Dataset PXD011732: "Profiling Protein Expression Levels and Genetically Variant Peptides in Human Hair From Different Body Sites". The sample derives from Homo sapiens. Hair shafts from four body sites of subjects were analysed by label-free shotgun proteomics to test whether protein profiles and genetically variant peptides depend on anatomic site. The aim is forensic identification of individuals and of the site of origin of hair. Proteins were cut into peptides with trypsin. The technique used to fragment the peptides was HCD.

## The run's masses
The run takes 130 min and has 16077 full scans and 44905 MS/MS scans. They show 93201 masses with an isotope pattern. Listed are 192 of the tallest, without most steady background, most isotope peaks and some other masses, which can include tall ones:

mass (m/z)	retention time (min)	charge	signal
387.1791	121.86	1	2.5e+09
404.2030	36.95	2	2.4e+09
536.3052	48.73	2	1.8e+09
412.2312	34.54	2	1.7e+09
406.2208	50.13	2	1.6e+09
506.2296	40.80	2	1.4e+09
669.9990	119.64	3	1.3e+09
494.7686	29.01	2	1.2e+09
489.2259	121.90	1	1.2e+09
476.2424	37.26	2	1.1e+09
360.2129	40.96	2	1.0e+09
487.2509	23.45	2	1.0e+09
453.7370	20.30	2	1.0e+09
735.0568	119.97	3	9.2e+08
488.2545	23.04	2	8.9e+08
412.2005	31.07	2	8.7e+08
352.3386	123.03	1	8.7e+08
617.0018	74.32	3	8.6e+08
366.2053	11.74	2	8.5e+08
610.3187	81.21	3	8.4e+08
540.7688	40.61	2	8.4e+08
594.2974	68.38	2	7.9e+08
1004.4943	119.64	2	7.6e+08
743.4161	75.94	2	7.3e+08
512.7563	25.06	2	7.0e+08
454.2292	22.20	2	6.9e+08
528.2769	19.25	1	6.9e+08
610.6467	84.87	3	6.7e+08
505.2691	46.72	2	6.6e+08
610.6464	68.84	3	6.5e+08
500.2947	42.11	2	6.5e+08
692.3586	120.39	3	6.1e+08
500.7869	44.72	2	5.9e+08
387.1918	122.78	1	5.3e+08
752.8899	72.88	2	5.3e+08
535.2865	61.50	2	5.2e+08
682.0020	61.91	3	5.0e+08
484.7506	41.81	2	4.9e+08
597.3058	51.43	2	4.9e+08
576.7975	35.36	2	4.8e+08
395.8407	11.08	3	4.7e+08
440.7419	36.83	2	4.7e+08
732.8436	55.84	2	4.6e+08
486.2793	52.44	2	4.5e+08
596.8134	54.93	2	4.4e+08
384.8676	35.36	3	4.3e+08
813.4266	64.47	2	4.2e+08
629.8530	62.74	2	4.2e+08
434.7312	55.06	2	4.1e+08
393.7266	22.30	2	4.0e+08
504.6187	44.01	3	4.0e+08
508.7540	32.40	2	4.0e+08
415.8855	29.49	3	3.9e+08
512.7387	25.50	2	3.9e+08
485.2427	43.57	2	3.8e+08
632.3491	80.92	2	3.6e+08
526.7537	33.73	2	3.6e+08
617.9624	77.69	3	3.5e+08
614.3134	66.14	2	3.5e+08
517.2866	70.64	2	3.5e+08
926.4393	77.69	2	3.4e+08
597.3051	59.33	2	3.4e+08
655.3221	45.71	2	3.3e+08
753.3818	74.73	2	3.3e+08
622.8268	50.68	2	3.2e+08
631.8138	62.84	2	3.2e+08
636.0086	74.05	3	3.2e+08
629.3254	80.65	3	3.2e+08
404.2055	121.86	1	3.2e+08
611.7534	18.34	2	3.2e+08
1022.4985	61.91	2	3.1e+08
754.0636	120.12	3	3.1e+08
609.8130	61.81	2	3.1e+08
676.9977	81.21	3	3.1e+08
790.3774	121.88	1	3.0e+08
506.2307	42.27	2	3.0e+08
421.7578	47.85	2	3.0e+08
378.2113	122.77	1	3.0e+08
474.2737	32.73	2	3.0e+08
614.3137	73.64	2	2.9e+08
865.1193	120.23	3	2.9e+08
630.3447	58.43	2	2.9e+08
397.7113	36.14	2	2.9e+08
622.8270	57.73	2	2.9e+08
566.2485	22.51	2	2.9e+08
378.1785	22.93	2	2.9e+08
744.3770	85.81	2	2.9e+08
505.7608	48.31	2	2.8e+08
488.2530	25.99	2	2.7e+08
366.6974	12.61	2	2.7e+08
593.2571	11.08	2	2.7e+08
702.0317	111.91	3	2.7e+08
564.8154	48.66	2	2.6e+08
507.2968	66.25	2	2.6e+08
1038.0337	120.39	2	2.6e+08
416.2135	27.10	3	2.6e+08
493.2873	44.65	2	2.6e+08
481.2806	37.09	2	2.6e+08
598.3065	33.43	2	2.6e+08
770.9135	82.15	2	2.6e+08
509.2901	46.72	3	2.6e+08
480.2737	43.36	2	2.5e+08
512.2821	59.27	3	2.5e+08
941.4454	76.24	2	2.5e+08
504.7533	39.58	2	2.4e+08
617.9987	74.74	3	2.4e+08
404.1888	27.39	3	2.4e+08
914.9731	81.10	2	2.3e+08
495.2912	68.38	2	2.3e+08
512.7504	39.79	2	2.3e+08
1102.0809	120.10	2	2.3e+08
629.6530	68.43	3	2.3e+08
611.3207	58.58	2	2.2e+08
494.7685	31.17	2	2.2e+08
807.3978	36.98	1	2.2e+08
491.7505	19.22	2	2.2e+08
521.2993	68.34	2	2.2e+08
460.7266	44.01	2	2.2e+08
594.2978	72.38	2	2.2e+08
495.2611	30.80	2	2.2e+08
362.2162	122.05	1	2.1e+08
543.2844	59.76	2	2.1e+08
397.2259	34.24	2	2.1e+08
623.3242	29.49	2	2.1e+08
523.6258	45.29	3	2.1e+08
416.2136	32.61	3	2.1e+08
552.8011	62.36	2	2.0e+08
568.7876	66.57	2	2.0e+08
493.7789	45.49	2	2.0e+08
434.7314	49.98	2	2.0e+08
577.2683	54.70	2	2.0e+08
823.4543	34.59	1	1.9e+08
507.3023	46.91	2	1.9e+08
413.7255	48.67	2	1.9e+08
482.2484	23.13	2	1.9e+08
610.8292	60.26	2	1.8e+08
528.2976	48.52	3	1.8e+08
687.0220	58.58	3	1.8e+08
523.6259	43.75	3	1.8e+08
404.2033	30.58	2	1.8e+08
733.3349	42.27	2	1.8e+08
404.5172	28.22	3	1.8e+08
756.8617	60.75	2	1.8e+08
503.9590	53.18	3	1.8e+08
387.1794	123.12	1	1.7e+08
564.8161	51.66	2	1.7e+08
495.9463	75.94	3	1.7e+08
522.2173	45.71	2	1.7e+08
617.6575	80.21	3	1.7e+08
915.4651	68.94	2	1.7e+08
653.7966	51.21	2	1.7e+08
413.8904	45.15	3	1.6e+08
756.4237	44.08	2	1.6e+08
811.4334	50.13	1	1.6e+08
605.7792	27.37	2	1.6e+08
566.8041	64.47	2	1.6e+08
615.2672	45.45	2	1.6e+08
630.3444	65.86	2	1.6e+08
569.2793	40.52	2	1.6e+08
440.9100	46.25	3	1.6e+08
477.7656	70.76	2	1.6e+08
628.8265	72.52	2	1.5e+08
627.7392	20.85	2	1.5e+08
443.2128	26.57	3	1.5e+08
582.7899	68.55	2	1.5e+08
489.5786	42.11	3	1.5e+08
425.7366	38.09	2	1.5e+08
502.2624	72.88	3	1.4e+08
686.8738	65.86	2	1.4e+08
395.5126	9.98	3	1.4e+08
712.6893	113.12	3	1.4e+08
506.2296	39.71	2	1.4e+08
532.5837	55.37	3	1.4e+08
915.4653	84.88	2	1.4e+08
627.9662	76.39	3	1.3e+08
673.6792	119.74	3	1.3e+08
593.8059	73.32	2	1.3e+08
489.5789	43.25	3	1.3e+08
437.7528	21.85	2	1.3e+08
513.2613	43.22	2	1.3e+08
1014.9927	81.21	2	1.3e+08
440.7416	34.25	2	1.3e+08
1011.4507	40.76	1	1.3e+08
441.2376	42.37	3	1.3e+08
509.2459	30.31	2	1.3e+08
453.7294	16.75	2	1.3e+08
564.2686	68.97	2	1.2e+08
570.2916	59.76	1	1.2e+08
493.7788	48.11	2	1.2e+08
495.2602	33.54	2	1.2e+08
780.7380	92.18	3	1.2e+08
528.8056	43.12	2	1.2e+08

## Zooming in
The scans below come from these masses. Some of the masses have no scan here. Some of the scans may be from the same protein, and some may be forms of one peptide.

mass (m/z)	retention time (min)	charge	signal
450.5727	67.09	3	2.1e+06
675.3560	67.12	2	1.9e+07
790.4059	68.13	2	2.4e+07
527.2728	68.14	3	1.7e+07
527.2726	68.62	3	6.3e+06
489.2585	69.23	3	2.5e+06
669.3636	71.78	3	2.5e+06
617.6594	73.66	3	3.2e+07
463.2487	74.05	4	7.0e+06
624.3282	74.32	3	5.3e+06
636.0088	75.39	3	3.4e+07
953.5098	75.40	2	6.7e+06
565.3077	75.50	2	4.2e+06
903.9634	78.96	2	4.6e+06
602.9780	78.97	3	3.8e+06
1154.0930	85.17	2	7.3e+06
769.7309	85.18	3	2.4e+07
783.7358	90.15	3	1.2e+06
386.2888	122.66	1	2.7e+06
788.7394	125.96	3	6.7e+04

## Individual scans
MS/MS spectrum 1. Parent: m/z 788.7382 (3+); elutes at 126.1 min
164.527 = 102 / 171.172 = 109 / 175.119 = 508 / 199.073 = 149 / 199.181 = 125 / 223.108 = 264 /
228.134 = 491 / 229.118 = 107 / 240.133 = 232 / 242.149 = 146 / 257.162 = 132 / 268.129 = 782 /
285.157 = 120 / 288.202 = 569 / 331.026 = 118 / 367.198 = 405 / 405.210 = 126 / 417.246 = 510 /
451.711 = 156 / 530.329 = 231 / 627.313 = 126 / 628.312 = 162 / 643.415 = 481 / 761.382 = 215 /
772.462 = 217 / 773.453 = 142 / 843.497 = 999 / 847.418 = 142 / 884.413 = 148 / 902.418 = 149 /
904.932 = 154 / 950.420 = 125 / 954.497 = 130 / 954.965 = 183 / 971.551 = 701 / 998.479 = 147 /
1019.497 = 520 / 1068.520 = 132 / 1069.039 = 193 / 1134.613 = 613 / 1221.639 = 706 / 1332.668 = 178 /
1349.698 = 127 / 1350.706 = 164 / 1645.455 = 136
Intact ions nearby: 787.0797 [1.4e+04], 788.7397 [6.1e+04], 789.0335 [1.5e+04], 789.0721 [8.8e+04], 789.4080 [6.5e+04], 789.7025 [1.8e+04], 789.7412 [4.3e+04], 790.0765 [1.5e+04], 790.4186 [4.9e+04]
Annotation: y1 at 175.12, internal QL at 242.15, a2 at 257.16, b2-NH3 at 268.13, b2 at 285.16, y2 at 288.20, b3-NH3 at 367.20, y3 at 417.25, y4 at 530.33, b6-H2O at 627.31, y5 at 643.42, y6 at 772.46, y7 at 843.50, b8-H2O at 884.41, b8 at 902.42, y8 at 971.55, b9-NH3 at 998.48, y9 at 1134.61, y10 at 1221.64, y11-NH3 at 1332.67, y11 at 1349.70, y11 isotope at 1350.71
Proposed sequence: [+57.0215]-QVVSSSEQLQSYQAEIIELR
Estimated confidence: very low, 20%
Other contenders: QVVSSSE[+57.0215]QLQSYQAEIIELR, very low, 20%; anything else, low, 60%
Localization is not certain.
From: Keratin, type I cuticular Ha3-II (KRT33B, Q14525) (or a close relative), if the peptide is right

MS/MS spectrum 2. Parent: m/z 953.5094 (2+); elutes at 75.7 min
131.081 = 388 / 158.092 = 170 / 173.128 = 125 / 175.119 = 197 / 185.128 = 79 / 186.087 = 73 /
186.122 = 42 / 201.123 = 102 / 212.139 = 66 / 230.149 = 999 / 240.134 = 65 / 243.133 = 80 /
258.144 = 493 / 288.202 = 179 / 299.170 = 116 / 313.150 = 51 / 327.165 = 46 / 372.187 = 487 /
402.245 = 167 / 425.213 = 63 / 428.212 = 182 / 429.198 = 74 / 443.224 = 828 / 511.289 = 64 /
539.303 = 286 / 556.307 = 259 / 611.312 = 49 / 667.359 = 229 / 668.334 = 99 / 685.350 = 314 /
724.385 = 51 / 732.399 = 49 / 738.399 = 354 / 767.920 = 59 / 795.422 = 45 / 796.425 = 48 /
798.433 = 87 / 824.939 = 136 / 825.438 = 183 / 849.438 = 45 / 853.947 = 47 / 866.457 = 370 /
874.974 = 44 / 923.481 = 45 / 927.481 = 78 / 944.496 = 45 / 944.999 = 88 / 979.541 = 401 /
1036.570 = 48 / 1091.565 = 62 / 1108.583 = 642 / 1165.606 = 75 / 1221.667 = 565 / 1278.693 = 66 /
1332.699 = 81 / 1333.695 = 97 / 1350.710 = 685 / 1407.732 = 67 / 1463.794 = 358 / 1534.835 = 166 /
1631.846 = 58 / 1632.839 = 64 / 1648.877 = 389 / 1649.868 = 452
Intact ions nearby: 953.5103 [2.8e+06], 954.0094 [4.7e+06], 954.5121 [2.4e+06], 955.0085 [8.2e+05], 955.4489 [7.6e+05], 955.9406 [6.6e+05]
Annotation: a1 at 131.08, y1-NH3 at 158.09, y1 at 175.12, internal AL at 185.13, internal NA at 186.09, a2 at 230.15, b2-H2O at 240.13, internal LE at 243.13, b2 at 258.14, y2 at 288.20, internal NAL at 299.17, b3 at 372.19, y3 at 402.25, b4-H2O at 425.21, internal NALE at 428.21, b4 at 443.22, y4 at 539.30, b5 at 556.31, y5 at 667.36, b6 at 685.35, y12++ at 732.40, y6 at 738.40, y13++ at 767.92, b7 at 798.43, y14++ at 824.94, y14++ isotope at 825.44, y7-NH3 at 849.44, y7 at 866.46, b8 at 927.48, prec-H2O++ at 944.50, prec-NH3++ at 945.00, y8 at 979.54, y9-NH3 at 1091.57, y9 at 1108.58, y10 at 1221.67, y11-H2O at 1332.70, y11-NH3 at 1333.70, y11 at 1350.71, y12 at 1463.79, y13 at 1534.84, y14-NH3 at 1631.85, y14-NH3 isotope at 1632.84, y14 at 1648.88, y14 isotope at 1649.87
Proposed sequence: [+57.0215]-TVNALEIELQAQHNLR
Estimated confidence: medium, 65%
Other contenders: anything else, very low, 35%
From: Keratin, type I cuticular Ha3-II (KRT33B, Q14525) (or a close relative), if the peptide is right

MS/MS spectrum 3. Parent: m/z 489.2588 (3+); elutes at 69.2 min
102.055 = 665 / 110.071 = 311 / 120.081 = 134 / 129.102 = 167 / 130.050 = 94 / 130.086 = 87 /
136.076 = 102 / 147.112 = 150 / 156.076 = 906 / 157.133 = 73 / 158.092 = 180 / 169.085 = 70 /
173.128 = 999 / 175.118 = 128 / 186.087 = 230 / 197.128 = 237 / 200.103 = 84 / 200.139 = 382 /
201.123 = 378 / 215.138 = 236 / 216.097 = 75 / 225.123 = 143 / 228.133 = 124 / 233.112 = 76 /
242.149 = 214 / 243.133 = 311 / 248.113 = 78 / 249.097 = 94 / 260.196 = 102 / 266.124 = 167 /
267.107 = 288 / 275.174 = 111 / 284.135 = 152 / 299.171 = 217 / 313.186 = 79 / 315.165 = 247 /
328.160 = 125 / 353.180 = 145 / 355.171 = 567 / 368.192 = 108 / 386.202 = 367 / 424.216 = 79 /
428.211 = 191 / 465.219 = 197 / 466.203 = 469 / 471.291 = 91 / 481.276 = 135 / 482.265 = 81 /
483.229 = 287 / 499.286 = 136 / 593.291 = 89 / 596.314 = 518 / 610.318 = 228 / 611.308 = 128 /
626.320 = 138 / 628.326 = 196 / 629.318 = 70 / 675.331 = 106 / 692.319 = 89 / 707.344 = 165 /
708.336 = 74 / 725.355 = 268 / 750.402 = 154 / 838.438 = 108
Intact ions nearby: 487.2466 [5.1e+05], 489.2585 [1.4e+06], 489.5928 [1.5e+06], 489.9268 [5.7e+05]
Annotation: Imm-E at 102.06, Imm-H at 110.07, y1 at 156.08, internal NA-CO at 158.09, a2 at 173.13, internal NA at 186.09, internal QA at 200.10, b2 at 201.12, internal LE-CO at 215.14, internal LE-H2O at 225.12, internal LQ at 242.15, internal LE at 243.13, y2-H2O at 266.12, y2-NH3 at 267.11, y2 at 284.14, internal NAL at 299.17, internal LQA at 313.19, b3 at 315.17, internal QAQ at 328.16, y3 at 355.17, b4-H2O at 368.19, b4 at 386.20, internal NALE at 428.21, y4-H2O at 465.22, y4-NH3 at 466.20, a5 at 471.29, b5-H2O at 481.28, b5-NH3 at 482.27, y4 at 483.23, b5 at 499.29, y5 at 596.31, b6-H2O at 610.32, b6 at 628.33, y6-H2O at 707.34, y6-NH3 at 708.34, y6 at 725.36, y7 at 838.44
Proposed sequence: TVNALEIELQAQH
Estimated confidence: high, 99%
Other contenders: nothing close
From: Keratin, type I cuticular Ha3-II (KRT33B, Q14525) (or a close relative)

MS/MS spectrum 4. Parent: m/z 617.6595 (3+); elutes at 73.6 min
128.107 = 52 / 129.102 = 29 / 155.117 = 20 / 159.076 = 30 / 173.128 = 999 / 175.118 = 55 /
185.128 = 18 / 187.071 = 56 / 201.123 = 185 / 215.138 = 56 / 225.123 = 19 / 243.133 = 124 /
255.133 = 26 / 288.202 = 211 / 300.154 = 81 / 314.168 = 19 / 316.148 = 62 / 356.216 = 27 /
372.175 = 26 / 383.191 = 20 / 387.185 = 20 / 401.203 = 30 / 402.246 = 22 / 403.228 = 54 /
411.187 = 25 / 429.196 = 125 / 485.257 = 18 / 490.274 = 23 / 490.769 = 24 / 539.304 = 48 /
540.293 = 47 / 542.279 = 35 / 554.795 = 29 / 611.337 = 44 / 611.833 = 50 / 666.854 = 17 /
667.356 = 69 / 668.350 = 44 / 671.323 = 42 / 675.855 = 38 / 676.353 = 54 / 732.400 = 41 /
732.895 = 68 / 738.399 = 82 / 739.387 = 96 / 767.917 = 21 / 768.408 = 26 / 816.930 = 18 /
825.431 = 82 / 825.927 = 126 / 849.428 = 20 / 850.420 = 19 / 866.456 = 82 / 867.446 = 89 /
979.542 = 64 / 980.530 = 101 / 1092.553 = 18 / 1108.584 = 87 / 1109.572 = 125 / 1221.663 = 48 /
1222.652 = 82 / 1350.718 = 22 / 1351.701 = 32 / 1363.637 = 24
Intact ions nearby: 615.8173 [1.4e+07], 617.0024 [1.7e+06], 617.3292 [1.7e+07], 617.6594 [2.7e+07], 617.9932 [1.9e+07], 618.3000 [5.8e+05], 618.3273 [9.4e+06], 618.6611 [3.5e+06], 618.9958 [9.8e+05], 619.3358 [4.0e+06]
Annotation: internal N[+0.9840]A-CO at 159.08, a2 at 173.13, y1 at 175.12, internal AL at 185.13, internal N[+0.9840]A at 187.07, b2 at 201.12, internal LE-CO at 215.14, internal LE-H2O at 225.12, internal LE at 243.13, y2 at 288.20, internal N[+0.9840]AL at 300.15, b3 at 316.15, internal LEI at 356.22, internal EIE at 372.18, b4 at 387.19, y3 at 403.23, internal N[+0.9840]ALE at 429.20, y8++ at 490.77, y4 at 540.29, y10++ at 611.83, y11-H2O++ at 667.36, y5 at 668.35, y11++ at 676.35, y12++ at 732.90, y6 at 739.39, y13++ at 768.41, y14-H2O++ at 816.93, y14++ at 825.93, y7-NH3 at 850.42, y15-H2O++ at 866.46, y7 at 867.45, y8 at 980.53, y9-NH3 at 1092.55, y9 at 1109.57, y10 at 1222.65, y11 at 1351.70
Proposed sequence: TVN[+0.9840]ALEIELQAQHN[+0.9840]LR
Estimated confidence: medium, 75%
Other contenders: TVN[+0.9840]ALEIELQAQ[+0.9840]HNLR, very low, 15%
Localization is not certain.
From: Keratin, type I cuticular Ha3-II (KRT33B, Q14525) (or a close relative)

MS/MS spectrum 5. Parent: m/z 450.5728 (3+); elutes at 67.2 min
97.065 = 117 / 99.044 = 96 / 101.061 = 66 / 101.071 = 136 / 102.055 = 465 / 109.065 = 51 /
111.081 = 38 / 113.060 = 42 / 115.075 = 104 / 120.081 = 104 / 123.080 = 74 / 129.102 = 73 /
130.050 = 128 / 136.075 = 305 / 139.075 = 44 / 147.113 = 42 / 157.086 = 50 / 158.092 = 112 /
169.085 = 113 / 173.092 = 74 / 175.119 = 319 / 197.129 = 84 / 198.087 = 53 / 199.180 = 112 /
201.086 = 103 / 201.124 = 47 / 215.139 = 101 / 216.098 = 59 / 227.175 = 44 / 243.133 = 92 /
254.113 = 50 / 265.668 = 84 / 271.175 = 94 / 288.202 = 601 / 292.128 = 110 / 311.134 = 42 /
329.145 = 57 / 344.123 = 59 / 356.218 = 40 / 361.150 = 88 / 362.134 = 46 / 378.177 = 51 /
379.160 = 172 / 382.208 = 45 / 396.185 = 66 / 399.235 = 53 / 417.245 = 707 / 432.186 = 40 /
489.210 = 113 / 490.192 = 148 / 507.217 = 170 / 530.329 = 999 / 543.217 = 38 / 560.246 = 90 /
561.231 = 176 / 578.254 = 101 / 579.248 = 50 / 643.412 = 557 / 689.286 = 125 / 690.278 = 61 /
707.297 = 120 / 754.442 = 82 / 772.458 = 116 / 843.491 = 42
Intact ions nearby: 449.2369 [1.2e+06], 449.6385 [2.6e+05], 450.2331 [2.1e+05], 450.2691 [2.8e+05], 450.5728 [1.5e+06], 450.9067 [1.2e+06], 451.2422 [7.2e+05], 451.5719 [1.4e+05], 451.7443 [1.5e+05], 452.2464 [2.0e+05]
Annotation: a1 at 101.07, Imm-E at 102.06, Imm-Y at 136.08, y1-NH3 at 158.09, internal AE-CO at 173.09, y1 at 175.12, b2-H2O at 198.09, internal II-CO at 199.18, internal AE at 201.09, internal EI-CO at 215.14, b2 at 216.10, internal II at 227.18, internal EI at 243.13, y4++ at 265.67, y2-NH3 at 271.18, y2 at 288.20, internal YQ at 292.13, internal QAE-H2O at 311.13, internal QAE at 329.15, internal EII at 356.22, b3-H2O at 361.15, b3-NH3 at 362.13, b3 at 379.16, y3-H2O at 399.24, y3 at 417.25, b4-H2O at 489.21, b4-NH3 at 490.19, b4 at 507.22, y4 at 530.33, b5-H2O at 560.25, b5-NH3 at 561.23, b5 at 578.25, y5 at 643.41, b6-H2O at 689.29, b6 at 707.30, y6-H2O at 754.44, y6 at 772.46, y7 at 843.49
Proposed sequence: QSYQAEIIELR
Estimated confidence: high, 99%
Other contenders: nothing close
From: Keratin, type I cuticular Ha3-II (KRT33B, Q14525) (or a close relative)

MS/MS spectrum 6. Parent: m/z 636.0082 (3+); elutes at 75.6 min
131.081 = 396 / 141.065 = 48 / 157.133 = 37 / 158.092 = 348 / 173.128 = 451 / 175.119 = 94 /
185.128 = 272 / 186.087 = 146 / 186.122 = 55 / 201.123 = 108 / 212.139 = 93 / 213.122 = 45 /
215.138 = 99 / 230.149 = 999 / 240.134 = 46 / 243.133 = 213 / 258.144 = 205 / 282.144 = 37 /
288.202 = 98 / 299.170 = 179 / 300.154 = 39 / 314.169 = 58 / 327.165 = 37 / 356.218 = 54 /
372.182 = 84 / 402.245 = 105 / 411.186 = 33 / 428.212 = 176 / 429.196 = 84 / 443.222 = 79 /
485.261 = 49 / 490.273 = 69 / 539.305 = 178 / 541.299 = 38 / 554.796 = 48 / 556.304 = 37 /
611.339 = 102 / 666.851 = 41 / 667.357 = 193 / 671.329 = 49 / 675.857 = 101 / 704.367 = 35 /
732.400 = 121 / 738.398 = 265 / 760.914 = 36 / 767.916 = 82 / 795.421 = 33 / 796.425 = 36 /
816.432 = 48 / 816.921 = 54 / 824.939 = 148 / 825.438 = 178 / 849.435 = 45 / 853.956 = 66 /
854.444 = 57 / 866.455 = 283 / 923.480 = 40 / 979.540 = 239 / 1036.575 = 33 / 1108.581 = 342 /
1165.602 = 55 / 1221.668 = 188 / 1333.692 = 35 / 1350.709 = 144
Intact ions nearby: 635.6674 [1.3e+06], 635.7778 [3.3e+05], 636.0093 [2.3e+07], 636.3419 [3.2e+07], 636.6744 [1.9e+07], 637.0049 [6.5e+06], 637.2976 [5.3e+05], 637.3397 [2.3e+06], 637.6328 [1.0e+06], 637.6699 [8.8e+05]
Annotation: a1 at 131.08, internal AL-CO at 157.13, y1-NH3 at 158.09, y1 at 175.12, internal AL at 185.13, internal NA at 186.09, internal LE-CO at 215.14, a2 at 230.15, b2-H2O at 240.13, internal LE at 243.13, b2 at 258.14, y2 at 288.20, internal NAL at 299.17, internal ALE at 314.17, internal LEI at 356.22, b3 at 372.18, y3 at 402.25, internal NALE at 428.21, b4 at 443.22, internal LEIE at 485.26, y8++ at 490.27, y4 at 539.31, y9++ at 554.80, b5 at 556.30, y10++ at 611.34, y11-H2O++ at 666.85, y5 at 667.36, y11++ at 675.86, y12++ at 732.40, y6 at 738.40, y13++ at 767.92, y14-NH3++ at 816.43, y14++ at 824.94, y14++ isotope at 825.44, y7-NH3 at 849.44, y7 at 866.46, y8 at 979.54, y9 at 1108.58, y10 at 1221.67, y11-NH3 at 1333.69, y11 at 1350.71
Proposed sequence: [+57.0215]-TVNALEIELQAQHNLR
Estimated confidence: medium, 70%
Other contenders: anything else, very low, 30%
From: Keratin, type I cuticular Ha3-II (KRT33B, Q14525) (or a close relative), if the peptide is right

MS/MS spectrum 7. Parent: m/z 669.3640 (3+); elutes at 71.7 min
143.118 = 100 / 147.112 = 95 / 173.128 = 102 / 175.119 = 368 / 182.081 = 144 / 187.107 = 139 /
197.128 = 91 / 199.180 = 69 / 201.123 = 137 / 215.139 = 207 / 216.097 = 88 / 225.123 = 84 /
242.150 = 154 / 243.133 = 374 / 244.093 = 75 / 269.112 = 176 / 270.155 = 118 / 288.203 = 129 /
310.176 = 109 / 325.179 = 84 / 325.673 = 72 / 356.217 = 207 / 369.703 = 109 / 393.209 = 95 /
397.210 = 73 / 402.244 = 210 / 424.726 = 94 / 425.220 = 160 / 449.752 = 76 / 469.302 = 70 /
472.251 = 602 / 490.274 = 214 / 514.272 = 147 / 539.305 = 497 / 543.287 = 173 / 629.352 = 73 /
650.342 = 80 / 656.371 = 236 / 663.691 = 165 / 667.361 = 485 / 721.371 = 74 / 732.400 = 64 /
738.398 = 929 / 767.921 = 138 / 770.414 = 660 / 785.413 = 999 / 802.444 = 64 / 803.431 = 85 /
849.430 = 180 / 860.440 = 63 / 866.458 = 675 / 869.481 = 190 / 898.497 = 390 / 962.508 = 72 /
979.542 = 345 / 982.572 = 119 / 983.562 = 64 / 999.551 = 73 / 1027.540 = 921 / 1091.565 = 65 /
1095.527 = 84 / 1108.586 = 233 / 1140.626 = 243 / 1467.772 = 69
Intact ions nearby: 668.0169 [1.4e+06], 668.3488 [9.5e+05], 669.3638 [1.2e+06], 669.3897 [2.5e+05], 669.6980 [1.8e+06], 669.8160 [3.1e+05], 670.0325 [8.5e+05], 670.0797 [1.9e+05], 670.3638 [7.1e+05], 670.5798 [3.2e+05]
Annotation: internal TV-CO at 173.13, y1 at 175.12, internal TV at 201.12, internal LE-CO at 215.14, internal LE-H2O at 225.12, internal LQ at 242.15, internal LE at 243.13, y4++ at 270.16, y2 at 288.20, y5-NH3++ at 325.67, internal LEI at 356.22, y6++ at 369.70, b7++ at 393.21, y3 at 402.24, y7-NH3++ at 425.22, b8++ at 449.75, b4 at 472.25, y8++ at 490.27, b9++ at 514.27, y4 at 539.31, b5 at 543.29, b6 at 656.37, prec-NH3+++ at 663.69, y5 at 667.36, y6-NH3 at 721.37, y12++ at 732.40, y6 at 738.40, y13++ at 767.92, b7 at 785.41, y7-NH3 at 849.43, y7 at 866.46, b8 at 898.50, y8-NH3 at 962.51, y8 at 979.54, a9 at 999.55, b9 at 1027.54, y9-NH3 at 1091.57, y9 at 1108.59, b10 at 1140.63, b13 at 1467.77
Proposed sequence: RTVN[+0.9840]ALEIELQAQHNLR
Estimated confidence: high, 98%
Other contenders: nothing close
From: Keratin, type I cuticular Ha3-II (KRT33B, Q14525) (or a close relative)

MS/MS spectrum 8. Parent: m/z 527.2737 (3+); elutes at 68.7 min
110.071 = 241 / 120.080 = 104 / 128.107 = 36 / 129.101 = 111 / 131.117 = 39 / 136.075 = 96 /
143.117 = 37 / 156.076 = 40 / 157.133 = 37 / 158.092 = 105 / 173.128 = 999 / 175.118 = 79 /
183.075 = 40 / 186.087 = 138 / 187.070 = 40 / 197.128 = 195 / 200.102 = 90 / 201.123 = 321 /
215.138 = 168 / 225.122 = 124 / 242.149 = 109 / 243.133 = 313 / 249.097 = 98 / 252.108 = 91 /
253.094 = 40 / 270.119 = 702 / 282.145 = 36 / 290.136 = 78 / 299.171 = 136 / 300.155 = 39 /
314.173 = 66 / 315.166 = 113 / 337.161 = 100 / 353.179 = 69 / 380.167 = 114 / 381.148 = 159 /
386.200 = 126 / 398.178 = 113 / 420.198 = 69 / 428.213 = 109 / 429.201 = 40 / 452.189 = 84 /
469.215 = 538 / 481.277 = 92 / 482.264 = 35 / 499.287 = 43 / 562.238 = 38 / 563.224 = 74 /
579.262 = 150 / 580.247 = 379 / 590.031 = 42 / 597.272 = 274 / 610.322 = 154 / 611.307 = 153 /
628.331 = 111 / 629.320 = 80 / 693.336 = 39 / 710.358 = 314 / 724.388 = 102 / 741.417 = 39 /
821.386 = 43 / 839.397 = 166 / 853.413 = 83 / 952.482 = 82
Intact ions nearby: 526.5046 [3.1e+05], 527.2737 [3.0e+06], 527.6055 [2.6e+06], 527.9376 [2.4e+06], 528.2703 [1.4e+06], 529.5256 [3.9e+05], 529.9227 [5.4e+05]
Compared with scan 3, the neutral mass is about 114.04 Da heavier. The peaks in common include scan 3's b2, b3, b4, b5 and b6. Shifted by that mass: that scan's y1 to 270.12 (y2 here), y2 to 398.18 (y3 here), y3 to 469.22 (y4 here), y4 to 597.27 (y5 here), y5 to 710.36 (y6 here).
Annotation: Imm-H at 110.07, internal NA-CO at 158.09, a2 at 173.13, internal NA at 186.09, internal QA at 200.10, b2 at 201.12, internal LE-CO at 215.14, internal LE-H2O at 225.12, internal LQ at 242.15, internal LE at 243.13, y2-H2O at 252.11, y2-NH3 at 253.09, y2 at 270.12, internal NAL at 299.17, internal ALE at 314.17, b3 at 315.17, internal AQH at 337.16, y3-H2O at 380.17, y3-NH3 at 381.15, b4 at 386.20, y3 at 398.18, y7++ at 420.20, internal NALE at 428.21, y4-NH3 at 452.19, y4 at 469.22, b5-H2O at 481.28, b5-NH3 at 482.26, b5 at 499.29, y5-NH3 at 580.25, y5 at 597.27, b6-H2O at 610.32, b6-NH3 at 611.31, b6 at 628.33, y6-NH3 at 693.34, y6 at 710.36, b13++ at 724.39, b7 at 741.42, y7-H2O at 821.39, y7 at 839.40, y8 at 952.48
Proposed sequence: TVNALEIELQAQHN
Estimated confidence: high, 99%
Other contenders: nothing close
From: Keratin, type I cuticular Ha3-II (KRT33B, Q14525) (or a close relative)

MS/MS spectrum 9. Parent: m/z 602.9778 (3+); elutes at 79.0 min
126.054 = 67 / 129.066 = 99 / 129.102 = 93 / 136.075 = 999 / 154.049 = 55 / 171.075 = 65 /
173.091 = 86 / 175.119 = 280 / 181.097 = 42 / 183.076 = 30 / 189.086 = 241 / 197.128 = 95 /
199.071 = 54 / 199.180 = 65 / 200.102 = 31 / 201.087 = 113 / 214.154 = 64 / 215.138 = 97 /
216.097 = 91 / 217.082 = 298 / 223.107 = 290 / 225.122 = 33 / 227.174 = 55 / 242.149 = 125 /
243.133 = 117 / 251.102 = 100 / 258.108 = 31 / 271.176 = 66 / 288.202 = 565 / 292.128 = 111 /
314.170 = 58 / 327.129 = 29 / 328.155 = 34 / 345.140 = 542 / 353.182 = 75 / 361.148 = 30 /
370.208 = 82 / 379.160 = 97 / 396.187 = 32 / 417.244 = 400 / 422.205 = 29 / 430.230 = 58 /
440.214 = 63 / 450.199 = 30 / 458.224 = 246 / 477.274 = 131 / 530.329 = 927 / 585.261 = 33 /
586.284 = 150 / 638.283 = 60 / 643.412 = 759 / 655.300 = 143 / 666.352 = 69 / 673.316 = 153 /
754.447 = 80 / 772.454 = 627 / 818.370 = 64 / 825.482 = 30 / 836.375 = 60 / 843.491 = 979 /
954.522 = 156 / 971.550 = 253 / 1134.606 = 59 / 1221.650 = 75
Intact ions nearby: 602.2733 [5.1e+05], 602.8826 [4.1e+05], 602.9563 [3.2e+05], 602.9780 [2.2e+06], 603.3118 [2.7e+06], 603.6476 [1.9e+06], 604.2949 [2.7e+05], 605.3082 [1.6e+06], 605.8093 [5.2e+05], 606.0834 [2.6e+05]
Against scan 5, the neutral mass is about 457.22 Da heavier. The peaks in common include scan 5's y1, y2, y3, y4, y5, y6 and y7. Moved by the same mass: that scan's b2 to 673.32 (b6 here), b3 to 836.38 (b7 here).
Annotation: Imm-Y at 136.08, internal AE-CO at 173.09, y1 at 175.12, internal AE-H2O at 183.08, a2 at 189.09, b2-H2O at 199.07, internal II-CO at 199.18, internal QA at 200.10, internal AE at 201.09, internal QL-CO at 214.15, internal EI-CO at 215.14, internal QS at 216.10, b2 at 217.08, internal SY-CO at 223.11, internal EI-H2O at 225.12, internal II at 227.17, internal QL at 242.15, internal EI at 243.13, internal SY at 251.10, internal EQ at 258.11, y2-NH3 at 271.18, y2 at 288.20, internal YQ at 292.13, internal AEI at 314.17, b3-H2O at 327.13, b3 at 345.14, internal QSY-H2O at 361.15, internal QLQ at 370.21, internal QSY at 379.16, y3 at 417.24, a4 at 430.23, b4-H2O at 440.21, internal SYQA at 450.20, b4 at 458.22, y8-H2O++ at 477.27, y4 at 530.33, b5 at 586.28, y5 at 643.41, b6-H2O at 655.30, y11-H2O++ at 666.35, b6 at 673.32, y6-H2O at 754.45, y6 at 772.45, b7-H2O at 818.37, y7-H2O at 825.48, b7 at 836.38, y7 at 843.49, y8-NH3 at 954.52, y8 at 971.55, y9 at 1134.61, y10 at 1221.65
Proposed sequence: SEQLQSYQAEIIELR
Estimated confidence: high, 99%
Other contenders: nothing close
From: Keratin, type I cuticular Ha3-II (KRT33B, Q14525) (or a close relative)

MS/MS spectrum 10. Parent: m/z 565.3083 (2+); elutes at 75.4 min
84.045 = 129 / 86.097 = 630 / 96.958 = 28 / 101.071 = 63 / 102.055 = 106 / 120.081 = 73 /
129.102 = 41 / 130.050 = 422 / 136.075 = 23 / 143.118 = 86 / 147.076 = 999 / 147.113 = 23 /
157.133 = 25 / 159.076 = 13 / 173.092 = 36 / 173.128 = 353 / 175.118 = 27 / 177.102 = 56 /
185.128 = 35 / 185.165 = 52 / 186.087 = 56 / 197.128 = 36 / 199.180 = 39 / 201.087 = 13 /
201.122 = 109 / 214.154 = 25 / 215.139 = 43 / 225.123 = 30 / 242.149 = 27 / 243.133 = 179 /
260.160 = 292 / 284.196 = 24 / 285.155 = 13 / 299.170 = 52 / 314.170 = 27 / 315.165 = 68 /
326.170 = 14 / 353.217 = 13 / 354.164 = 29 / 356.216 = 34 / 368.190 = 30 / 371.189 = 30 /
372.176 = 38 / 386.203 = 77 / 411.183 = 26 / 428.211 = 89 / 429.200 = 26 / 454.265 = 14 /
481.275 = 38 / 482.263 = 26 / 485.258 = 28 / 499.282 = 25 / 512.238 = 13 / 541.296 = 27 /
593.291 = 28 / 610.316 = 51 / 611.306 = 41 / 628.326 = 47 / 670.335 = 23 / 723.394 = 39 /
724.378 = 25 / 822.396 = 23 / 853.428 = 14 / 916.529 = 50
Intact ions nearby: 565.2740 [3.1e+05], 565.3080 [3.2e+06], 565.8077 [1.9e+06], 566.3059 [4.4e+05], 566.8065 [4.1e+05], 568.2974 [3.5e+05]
Against scan 3, this peptide measures about 336.15 Da lighter. Shared peaks include scan 3's b2, b3, b4, b5 and b6. Shifted by that mass: that scan's y4 to 147.08 (y1 here), y5 to 260.16 (y2 here).
Annotation: Imm-E-H2O at 84.05, Imm-L/I at 86.10, Imm-Q at 101.07, Imm-E at 102.06, y1-NH3 at 130.05, y1 at 147.08, internal AL-CO at 157.13, a2 at 173.13, internal AL at 185.13, internal NA at 186.09, b2 at 201.12, y2-H2O at 242.15, y2-NH3 at 243.13, y2 at 260.16, internal VNA at 285.16, internal NAL at 299.17, internal ALE at 314.17, b3 at 315.17, internal LEI at 356.22, b4-H2O at 368.19, y3-H2O at 371.19, y3-NH3 at 372.18, b4 at 386.20, internal NALE at 428.21, b5-H2O at 481.28, b5-NH3 at 482.26, y4-NH3 at 485.26, b5 at 499.28, b6-H2O at 610.32, b6-NH3 at 611.31, b6 at 628.33, b7-H2O at 723.39, b7-NH3 at 724.38, b8-NH3 at 853.43
Proposed sequence: TVNALEIELQ
Estimated confidence: high, 99%
Other contenders: nothing close
From: Keratin, type I cuticular Ha3-II (KRT33B, Q14525) (or a close relative)

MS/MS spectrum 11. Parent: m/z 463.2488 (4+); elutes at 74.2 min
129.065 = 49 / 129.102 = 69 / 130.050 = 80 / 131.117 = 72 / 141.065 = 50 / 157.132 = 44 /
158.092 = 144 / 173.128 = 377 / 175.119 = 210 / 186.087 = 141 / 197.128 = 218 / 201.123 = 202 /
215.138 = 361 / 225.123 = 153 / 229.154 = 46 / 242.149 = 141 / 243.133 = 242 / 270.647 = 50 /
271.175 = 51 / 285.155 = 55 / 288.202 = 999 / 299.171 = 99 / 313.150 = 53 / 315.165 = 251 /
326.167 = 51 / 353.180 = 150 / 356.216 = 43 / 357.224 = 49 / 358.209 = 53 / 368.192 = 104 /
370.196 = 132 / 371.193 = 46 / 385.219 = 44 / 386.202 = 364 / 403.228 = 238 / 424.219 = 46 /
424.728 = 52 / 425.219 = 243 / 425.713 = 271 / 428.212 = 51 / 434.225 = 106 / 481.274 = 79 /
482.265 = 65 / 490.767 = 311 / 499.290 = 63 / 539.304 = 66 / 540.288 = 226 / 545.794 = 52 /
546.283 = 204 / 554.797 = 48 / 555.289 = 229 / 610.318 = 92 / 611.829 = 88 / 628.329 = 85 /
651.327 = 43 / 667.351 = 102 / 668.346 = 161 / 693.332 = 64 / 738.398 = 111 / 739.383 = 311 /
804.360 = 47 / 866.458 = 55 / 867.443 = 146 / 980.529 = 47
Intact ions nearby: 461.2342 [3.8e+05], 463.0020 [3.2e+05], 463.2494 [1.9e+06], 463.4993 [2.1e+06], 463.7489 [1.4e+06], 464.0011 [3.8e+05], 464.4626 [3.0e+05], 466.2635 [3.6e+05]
Compared with scan 8, this peptide measures about 270.17 Da heavier. The peaks in common include scan 8's b2, b3, b4, b5 and b6. Moved by the same mass: scan 8's y2 to 540.29 (y4 here), y3 to 668.35 (y5 here), y4 to 739.38 (y6 here), y5 to 867.44 (y7 here), y6 to 980.53 (y8 here).
Annotation: y1-NH3 at 158.09, a2 at 173.13, y1 at 175.12, internal NA at 186.09, b2 at 201.12, internal LE-CO at 215.14, internal LE-H2O at 225.12, internal LQ at 242.15, internal LE at 243.13, y4++ at 270.65, y2-NH3 at 271.18, internal VNA at 285.16, y2 at 288.20, internal NAL at 299.17, b3 at 315.17, y5-NH3++ at 326.17, internal ELQ-H2O at 353.18, internal LEI at 356.22, a4 at 358.21, b4-H2O at 368.19, y6++ at 370.20, internal ELQ at 371.19, y3-H2O at 385.22, b4 at 386.20, y3 at 403.23, y7-NH3++ at 425.71, internal NALE at 428.21, y7++ at 434.23, b5-H2O at 481.27, b5-NH3 at 482.27, y8++ at 490.77, b5 at 499.29, y4 at 540.29, y9-H2O++ at 546.28, y9++ at 555.29, b6-H2O at 610.32, y10++ at 611.83, b6 at 628.33, y5-NH3 at 651.33, y11-H2O++ at 667.35, y5 at 668.35, y6 at 739.38, y15-NH3++ at 866.46, y7 at 867.44, y8 at 980.53
Proposed sequence: TVNALEIELQAQHN[+0.9840]LR
Estimated confidence: high, 99%
Other contenders: nothing close
From: Keratin, type I cuticular Ha3-II (KRT33B, Q14525) (or a close relative)

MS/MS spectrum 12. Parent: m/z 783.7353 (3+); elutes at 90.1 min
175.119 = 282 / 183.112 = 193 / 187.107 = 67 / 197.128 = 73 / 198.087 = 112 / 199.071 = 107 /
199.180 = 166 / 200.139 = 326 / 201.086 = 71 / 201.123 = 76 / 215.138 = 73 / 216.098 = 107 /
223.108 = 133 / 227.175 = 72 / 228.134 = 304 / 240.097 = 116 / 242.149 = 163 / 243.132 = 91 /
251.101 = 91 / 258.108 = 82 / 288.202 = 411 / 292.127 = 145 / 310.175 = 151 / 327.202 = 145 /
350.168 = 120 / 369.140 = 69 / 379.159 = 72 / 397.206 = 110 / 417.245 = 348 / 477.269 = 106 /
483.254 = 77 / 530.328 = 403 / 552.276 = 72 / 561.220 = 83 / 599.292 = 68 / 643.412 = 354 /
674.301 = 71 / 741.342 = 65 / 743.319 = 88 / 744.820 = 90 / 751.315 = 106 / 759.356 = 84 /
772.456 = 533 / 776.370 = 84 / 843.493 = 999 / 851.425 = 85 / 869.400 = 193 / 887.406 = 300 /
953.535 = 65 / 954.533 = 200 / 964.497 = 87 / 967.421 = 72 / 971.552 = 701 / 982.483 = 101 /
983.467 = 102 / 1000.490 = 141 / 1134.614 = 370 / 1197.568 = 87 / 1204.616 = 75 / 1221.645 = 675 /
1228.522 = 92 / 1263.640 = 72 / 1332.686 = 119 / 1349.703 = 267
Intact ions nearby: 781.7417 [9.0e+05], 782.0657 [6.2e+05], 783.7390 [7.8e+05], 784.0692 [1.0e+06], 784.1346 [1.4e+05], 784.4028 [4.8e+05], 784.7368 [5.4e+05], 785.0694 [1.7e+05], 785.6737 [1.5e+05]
Annotation: no assignments
Proposed sequence: no reliable match

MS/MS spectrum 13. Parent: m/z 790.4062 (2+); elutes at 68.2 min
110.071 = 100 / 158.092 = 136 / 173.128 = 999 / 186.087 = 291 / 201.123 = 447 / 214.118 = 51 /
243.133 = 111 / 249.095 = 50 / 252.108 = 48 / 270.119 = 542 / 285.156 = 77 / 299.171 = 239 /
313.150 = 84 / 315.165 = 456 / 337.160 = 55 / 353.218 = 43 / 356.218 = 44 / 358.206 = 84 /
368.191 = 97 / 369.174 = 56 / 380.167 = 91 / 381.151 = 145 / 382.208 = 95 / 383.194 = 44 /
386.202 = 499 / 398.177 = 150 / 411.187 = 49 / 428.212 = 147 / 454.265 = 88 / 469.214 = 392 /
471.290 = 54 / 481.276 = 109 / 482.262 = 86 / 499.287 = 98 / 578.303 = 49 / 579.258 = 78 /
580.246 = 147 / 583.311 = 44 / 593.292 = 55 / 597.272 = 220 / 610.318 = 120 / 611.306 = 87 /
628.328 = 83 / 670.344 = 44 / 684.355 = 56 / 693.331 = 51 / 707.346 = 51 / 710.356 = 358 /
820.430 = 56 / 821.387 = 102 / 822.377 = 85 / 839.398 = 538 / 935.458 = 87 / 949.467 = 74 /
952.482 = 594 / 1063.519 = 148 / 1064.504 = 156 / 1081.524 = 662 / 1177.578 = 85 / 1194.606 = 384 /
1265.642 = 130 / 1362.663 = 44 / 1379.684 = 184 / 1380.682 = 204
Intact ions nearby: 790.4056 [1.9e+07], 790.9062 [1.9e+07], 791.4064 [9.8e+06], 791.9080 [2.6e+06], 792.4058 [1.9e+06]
Same neutral mass as scan 8, at another charge. Recurring here: scan 8's b6, y2, y3, y4, y5, y6, y7 and y8.
Annotation: Imm-H at 110.07, internal NA-CO at 158.09, a2 at 173.13, internal NA at 186.09, b2 at 201.12, internal VN at 214.12, internal LE at 243.13, y2-H2O at 252.11, y2 at 270.12, internal VNA at 285.16, internal NAL at 299.17, b3 at 315.17, internal AQH at 337.16, internal LEI at 356.22, a4 at 358.21, b4-H2O at 368.19, b4-NH3 at 369.17, y3-H2O at 380.17, y3-NH3 at 381.15, b4 at 386.20, y3 at 398.18, internal NALE at 428.21, y4 at 469.21, a5 at 471.29, b5-H2O at 481.28, b5-NH3 at 482.26, b5 at 499.29, y5-NH3 at 580.25, y5 at 597.27, b6-H2O at 610.32, b6-NH3 at 611.31, b6 at 628.33, y6-NH3 at 693.33, y6 at 710.36, y7-H2O at 821.39, y7-NH3 at 822.38, y7 at 839.40, y8-NH3 at 935.46, y8 at 952.48, y9-H2O at 1063.52, y9-NH3 at 1064.50, y9 at 1081.52, y10-NH3 at 1177.58, y10 at 1194.61, y11 at 1265.64, y12-NH3 at 1362.66, y12 at 1379.68, y12 isotope at 1380.68
Proposed sequence: TVNALEIELQAQHN
Estimated confidence: high, 99%
Other contenders: nothing close
From: Keratin, type I cuticular Ha3-II (KRT33B, Q14525) (or a close relative)

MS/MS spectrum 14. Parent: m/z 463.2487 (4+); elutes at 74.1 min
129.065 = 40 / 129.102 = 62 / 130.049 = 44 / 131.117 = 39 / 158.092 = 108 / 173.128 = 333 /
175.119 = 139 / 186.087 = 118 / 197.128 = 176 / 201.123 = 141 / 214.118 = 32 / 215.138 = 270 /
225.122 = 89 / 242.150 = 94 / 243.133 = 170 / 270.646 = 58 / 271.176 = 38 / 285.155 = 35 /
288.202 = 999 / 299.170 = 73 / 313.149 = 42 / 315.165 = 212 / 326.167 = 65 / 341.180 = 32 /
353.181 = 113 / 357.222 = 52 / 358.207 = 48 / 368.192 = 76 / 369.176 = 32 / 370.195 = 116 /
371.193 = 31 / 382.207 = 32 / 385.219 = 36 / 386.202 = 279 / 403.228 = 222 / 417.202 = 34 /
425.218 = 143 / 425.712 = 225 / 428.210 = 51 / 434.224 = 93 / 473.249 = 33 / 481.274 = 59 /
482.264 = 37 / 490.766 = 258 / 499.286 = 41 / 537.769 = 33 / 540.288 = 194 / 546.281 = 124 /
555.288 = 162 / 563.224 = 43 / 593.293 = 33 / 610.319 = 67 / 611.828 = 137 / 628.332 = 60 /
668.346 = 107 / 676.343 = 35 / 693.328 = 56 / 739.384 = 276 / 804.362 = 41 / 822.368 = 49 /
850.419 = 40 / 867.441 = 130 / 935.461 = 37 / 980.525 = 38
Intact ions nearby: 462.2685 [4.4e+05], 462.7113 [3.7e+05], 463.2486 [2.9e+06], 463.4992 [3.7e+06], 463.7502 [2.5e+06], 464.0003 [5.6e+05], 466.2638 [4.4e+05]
The same precursor as scan 11 and at about the same time. Recurring here: scan 11's y6, y6++, y7, y7++, y8, y8++, y9++ and y10++.
Annotation: y1-NH3 at 158.09, a2 at 173.13, y1 at 175.12, internal NA at 186.09, b2 at 201.12, internal VN at 214.12, internal LE-CO at 215.14, internal LE-H2O at 225.12, internal LQ at 242.15, internal LE at 243.13, y4++ at 270.65, y2-NH3 at 271.18, internal VNA at 285.16, y2 at 288.20, internal NAL at 299.17, b3 at 315.17, internal ELQ-H2O at 353.18, a4 at 358.21, b4-H2O at 368.19, b4-NH3 at 369.18, y6++ at 370.20, internal ELQ at 371.19, y3-H2O at 385.22, b4 at 386.20, y3 at 403.23, y7-NH3++ at 425.71, internal NALE at 428.21, y7++ at 434.22, b5-H2O at 481.27, b5-NH3 at 482.26, y8++ at 490.77, b5 at 499.29, y4 at 540.29, y9-H2O++ at 546.28, y9++ at 555.29, b6-H2O at 610.32, y10++ at 611.83, b6 at 628.33, y5 at 668.35, y6 at 739.38, y7-NH3 at 850.42, y7 at 867.44, y8 at 980.53
Proposed sequence: TVNALEIELQAQHN[+0.9840]LR
Estimated confidence: high, 99%
Other contenders: nothing close
From: Keratin, type I cuticular Ha3-II (KRT33B, Q14525) (or a close relative)

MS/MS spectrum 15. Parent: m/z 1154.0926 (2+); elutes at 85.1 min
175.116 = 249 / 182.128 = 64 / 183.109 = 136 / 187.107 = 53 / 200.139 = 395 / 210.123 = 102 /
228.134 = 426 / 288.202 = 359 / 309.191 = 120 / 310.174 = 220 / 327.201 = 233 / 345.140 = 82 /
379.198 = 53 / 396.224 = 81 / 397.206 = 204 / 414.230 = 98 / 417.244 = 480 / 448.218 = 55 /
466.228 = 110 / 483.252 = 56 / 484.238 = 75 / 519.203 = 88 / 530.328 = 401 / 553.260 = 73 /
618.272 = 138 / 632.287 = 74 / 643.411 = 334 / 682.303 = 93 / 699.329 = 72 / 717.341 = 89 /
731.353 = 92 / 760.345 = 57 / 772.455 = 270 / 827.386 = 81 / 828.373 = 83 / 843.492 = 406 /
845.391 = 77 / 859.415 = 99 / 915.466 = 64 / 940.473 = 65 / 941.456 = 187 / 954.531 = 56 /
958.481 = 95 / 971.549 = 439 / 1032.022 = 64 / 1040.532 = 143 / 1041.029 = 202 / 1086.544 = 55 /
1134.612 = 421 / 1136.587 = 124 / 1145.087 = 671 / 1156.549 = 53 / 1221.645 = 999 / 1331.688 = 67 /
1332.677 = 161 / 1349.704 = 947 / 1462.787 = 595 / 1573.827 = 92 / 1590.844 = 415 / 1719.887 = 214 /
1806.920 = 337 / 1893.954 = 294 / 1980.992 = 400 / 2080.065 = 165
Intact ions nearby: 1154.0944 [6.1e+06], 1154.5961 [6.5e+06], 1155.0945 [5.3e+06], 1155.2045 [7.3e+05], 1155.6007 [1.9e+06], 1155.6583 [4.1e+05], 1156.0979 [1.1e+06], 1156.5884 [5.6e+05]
Against scan 9, the neutral mass is about 500.26 Da heavier. Recurring here: that scan's y3, y4, y5, y6, y7, y8, y9 and y10. Moved by the same mass: that scan's b2 to 717.34 (b7 here), b3 to 845.39 (b8 here), b4 to 958.48 (b9 here), b5 to 1086.54 (b10 here).
Annotation: internal VS at 187.11, a2 at 200.14, b2-H2O at 210.12, b2 at 228.13, y2 at 288.20, b3-H2O at 309.19, b3-NH3 at 310.17, b3 at 327.20, internal SEQ at 345.14, b4-H2O at 396.22, b4-NH3 at 397.21, b4 at 414.23, y3 at 417.24, b5-H2O at 483.25, b5-NH3 at 484.24, y4 at 530.33, y5 at 643.41, b7-H2O at 699.33, b7 at 717.34, y6 at 772.46, b8-H2O at 827.39, b8-NH3 at 828.37, y7 at 843.49, b8 at 845.39, b9-H2O at 940.47, b9-NH3 at 941.46, y8-NH3 at 954.53, b9 at 958.48, y8 at 971.55, y18-NH3++ at 1032.02, y18++ at 1040.53, y18++ isotope at 1041.03, b10 at 1086.54, y9 at 1134.61, prec-H2O++ at 1145.09, b11-NH3 at 1156.55, y10 at 1221.65, y11-H2O at 1331.69, y11-NH3 at 1332.68, y11 at 1349.70, y12 at 1462.79, y13-NH3 at 1573.83, y13 at 1590.84, y14 at 1719.89, y15 at 1806.92, y16 at 1893.95, y17 at 1980.99, y18 at 2080.07
Proposed sequence: QVVSSSEQLQSYQAEIIELR
Estimated confidence: high, 99%
Other contenders: nothing close
From: Keratin, type I cuticular Ha3-II (KRT33B, Q14525) (or a close relative)

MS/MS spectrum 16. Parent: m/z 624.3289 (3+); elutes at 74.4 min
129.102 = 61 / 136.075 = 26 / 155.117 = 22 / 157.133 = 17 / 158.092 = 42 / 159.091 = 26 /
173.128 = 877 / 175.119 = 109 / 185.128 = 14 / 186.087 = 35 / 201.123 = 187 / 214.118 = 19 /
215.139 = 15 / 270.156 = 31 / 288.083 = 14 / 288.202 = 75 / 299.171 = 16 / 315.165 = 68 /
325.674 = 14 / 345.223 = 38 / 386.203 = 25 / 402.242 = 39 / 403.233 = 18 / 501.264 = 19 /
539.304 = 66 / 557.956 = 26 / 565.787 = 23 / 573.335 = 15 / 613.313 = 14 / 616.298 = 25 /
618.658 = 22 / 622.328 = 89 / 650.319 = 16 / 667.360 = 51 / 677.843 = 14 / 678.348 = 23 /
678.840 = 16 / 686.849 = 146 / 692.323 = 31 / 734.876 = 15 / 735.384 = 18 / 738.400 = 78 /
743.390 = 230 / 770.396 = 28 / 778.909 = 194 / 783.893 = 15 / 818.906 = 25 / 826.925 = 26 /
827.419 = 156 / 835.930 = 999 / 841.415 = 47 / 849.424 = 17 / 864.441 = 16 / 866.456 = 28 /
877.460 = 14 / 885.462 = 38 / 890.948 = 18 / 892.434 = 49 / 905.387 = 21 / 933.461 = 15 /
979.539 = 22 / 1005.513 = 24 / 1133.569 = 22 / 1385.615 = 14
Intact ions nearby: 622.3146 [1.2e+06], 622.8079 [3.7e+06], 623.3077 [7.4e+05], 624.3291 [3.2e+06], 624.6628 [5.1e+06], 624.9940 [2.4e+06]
Annotation: no assignments
Proposed sequence: not identified

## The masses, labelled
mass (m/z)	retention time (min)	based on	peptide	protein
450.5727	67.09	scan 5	QSYQAEIIELR	KRT33B (or a close relative)
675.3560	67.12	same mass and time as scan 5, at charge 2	QSYQAEIIELR	KRT33B (or a close relative)
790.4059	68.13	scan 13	TVNALEIELQAQHN	KRT33B (or a close relative)
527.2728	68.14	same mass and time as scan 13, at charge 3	TVNALEIELQAQHN	KRT33B (or a close relative)
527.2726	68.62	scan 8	TVNALEIELQAQHN	KRT33B (or a close relative)
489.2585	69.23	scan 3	TVNALEIELQAQH	KRT33B (or a close relative)
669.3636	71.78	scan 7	RTVN[+0.9840]ALEIELQAQHNLR	KRT33B (or a close relative)
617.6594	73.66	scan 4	TVN[+0.9840]ALEIELQAQHN[+0.9840]LR (site uncertain)	KRT33B (or a close relative)
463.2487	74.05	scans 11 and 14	TVNALEIELQAQHN[+0.9840]LR	KRT33B (or a close relative)
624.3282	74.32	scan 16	no label	-
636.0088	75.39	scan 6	[+57.0215]-TVNALEIELQAQHNLR (uncertain)	KRT33B (or a close relative), if the peptide is right
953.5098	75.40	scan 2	[+57.0215]-TVNALEIELQAQHNLR (uncertain)	KRT33B (or a close relative), if the peptide is right
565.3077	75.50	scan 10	TVNALEIELQ	KRT33B (or a close relative)
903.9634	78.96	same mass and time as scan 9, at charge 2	SEQLQSYQAEIIELR	KRT33B (or a close relative)
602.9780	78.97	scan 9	SEQLQSYQAEIIELR	KRT33B (or a close relative)
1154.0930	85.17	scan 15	QVVSSSEQLQSYQAEIIELR	KRT33B (or a close relative)
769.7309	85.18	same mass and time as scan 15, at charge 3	QVVSSSEQLQSYQAEIIELR	KRT33B (or a close relative)
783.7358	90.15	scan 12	no label	-
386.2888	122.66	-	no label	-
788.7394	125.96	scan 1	[+57.0215]-QVVSSSEQLQSYQAEIIELR (only a guess)	KRT33B (or a close relative), if the peptide is right

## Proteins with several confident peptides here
- Scans 3, 4, 5, 7, 8, 9, 10, 11, 13, 14 and 15: 8 peptides of Keratin, type I cuticular Ha3-II (KRT33B, Q14525). These scans cover residues 257-293 of its 404 residues. Each could also come from a close relative. Scans 1, 2 and 6 may belong here too.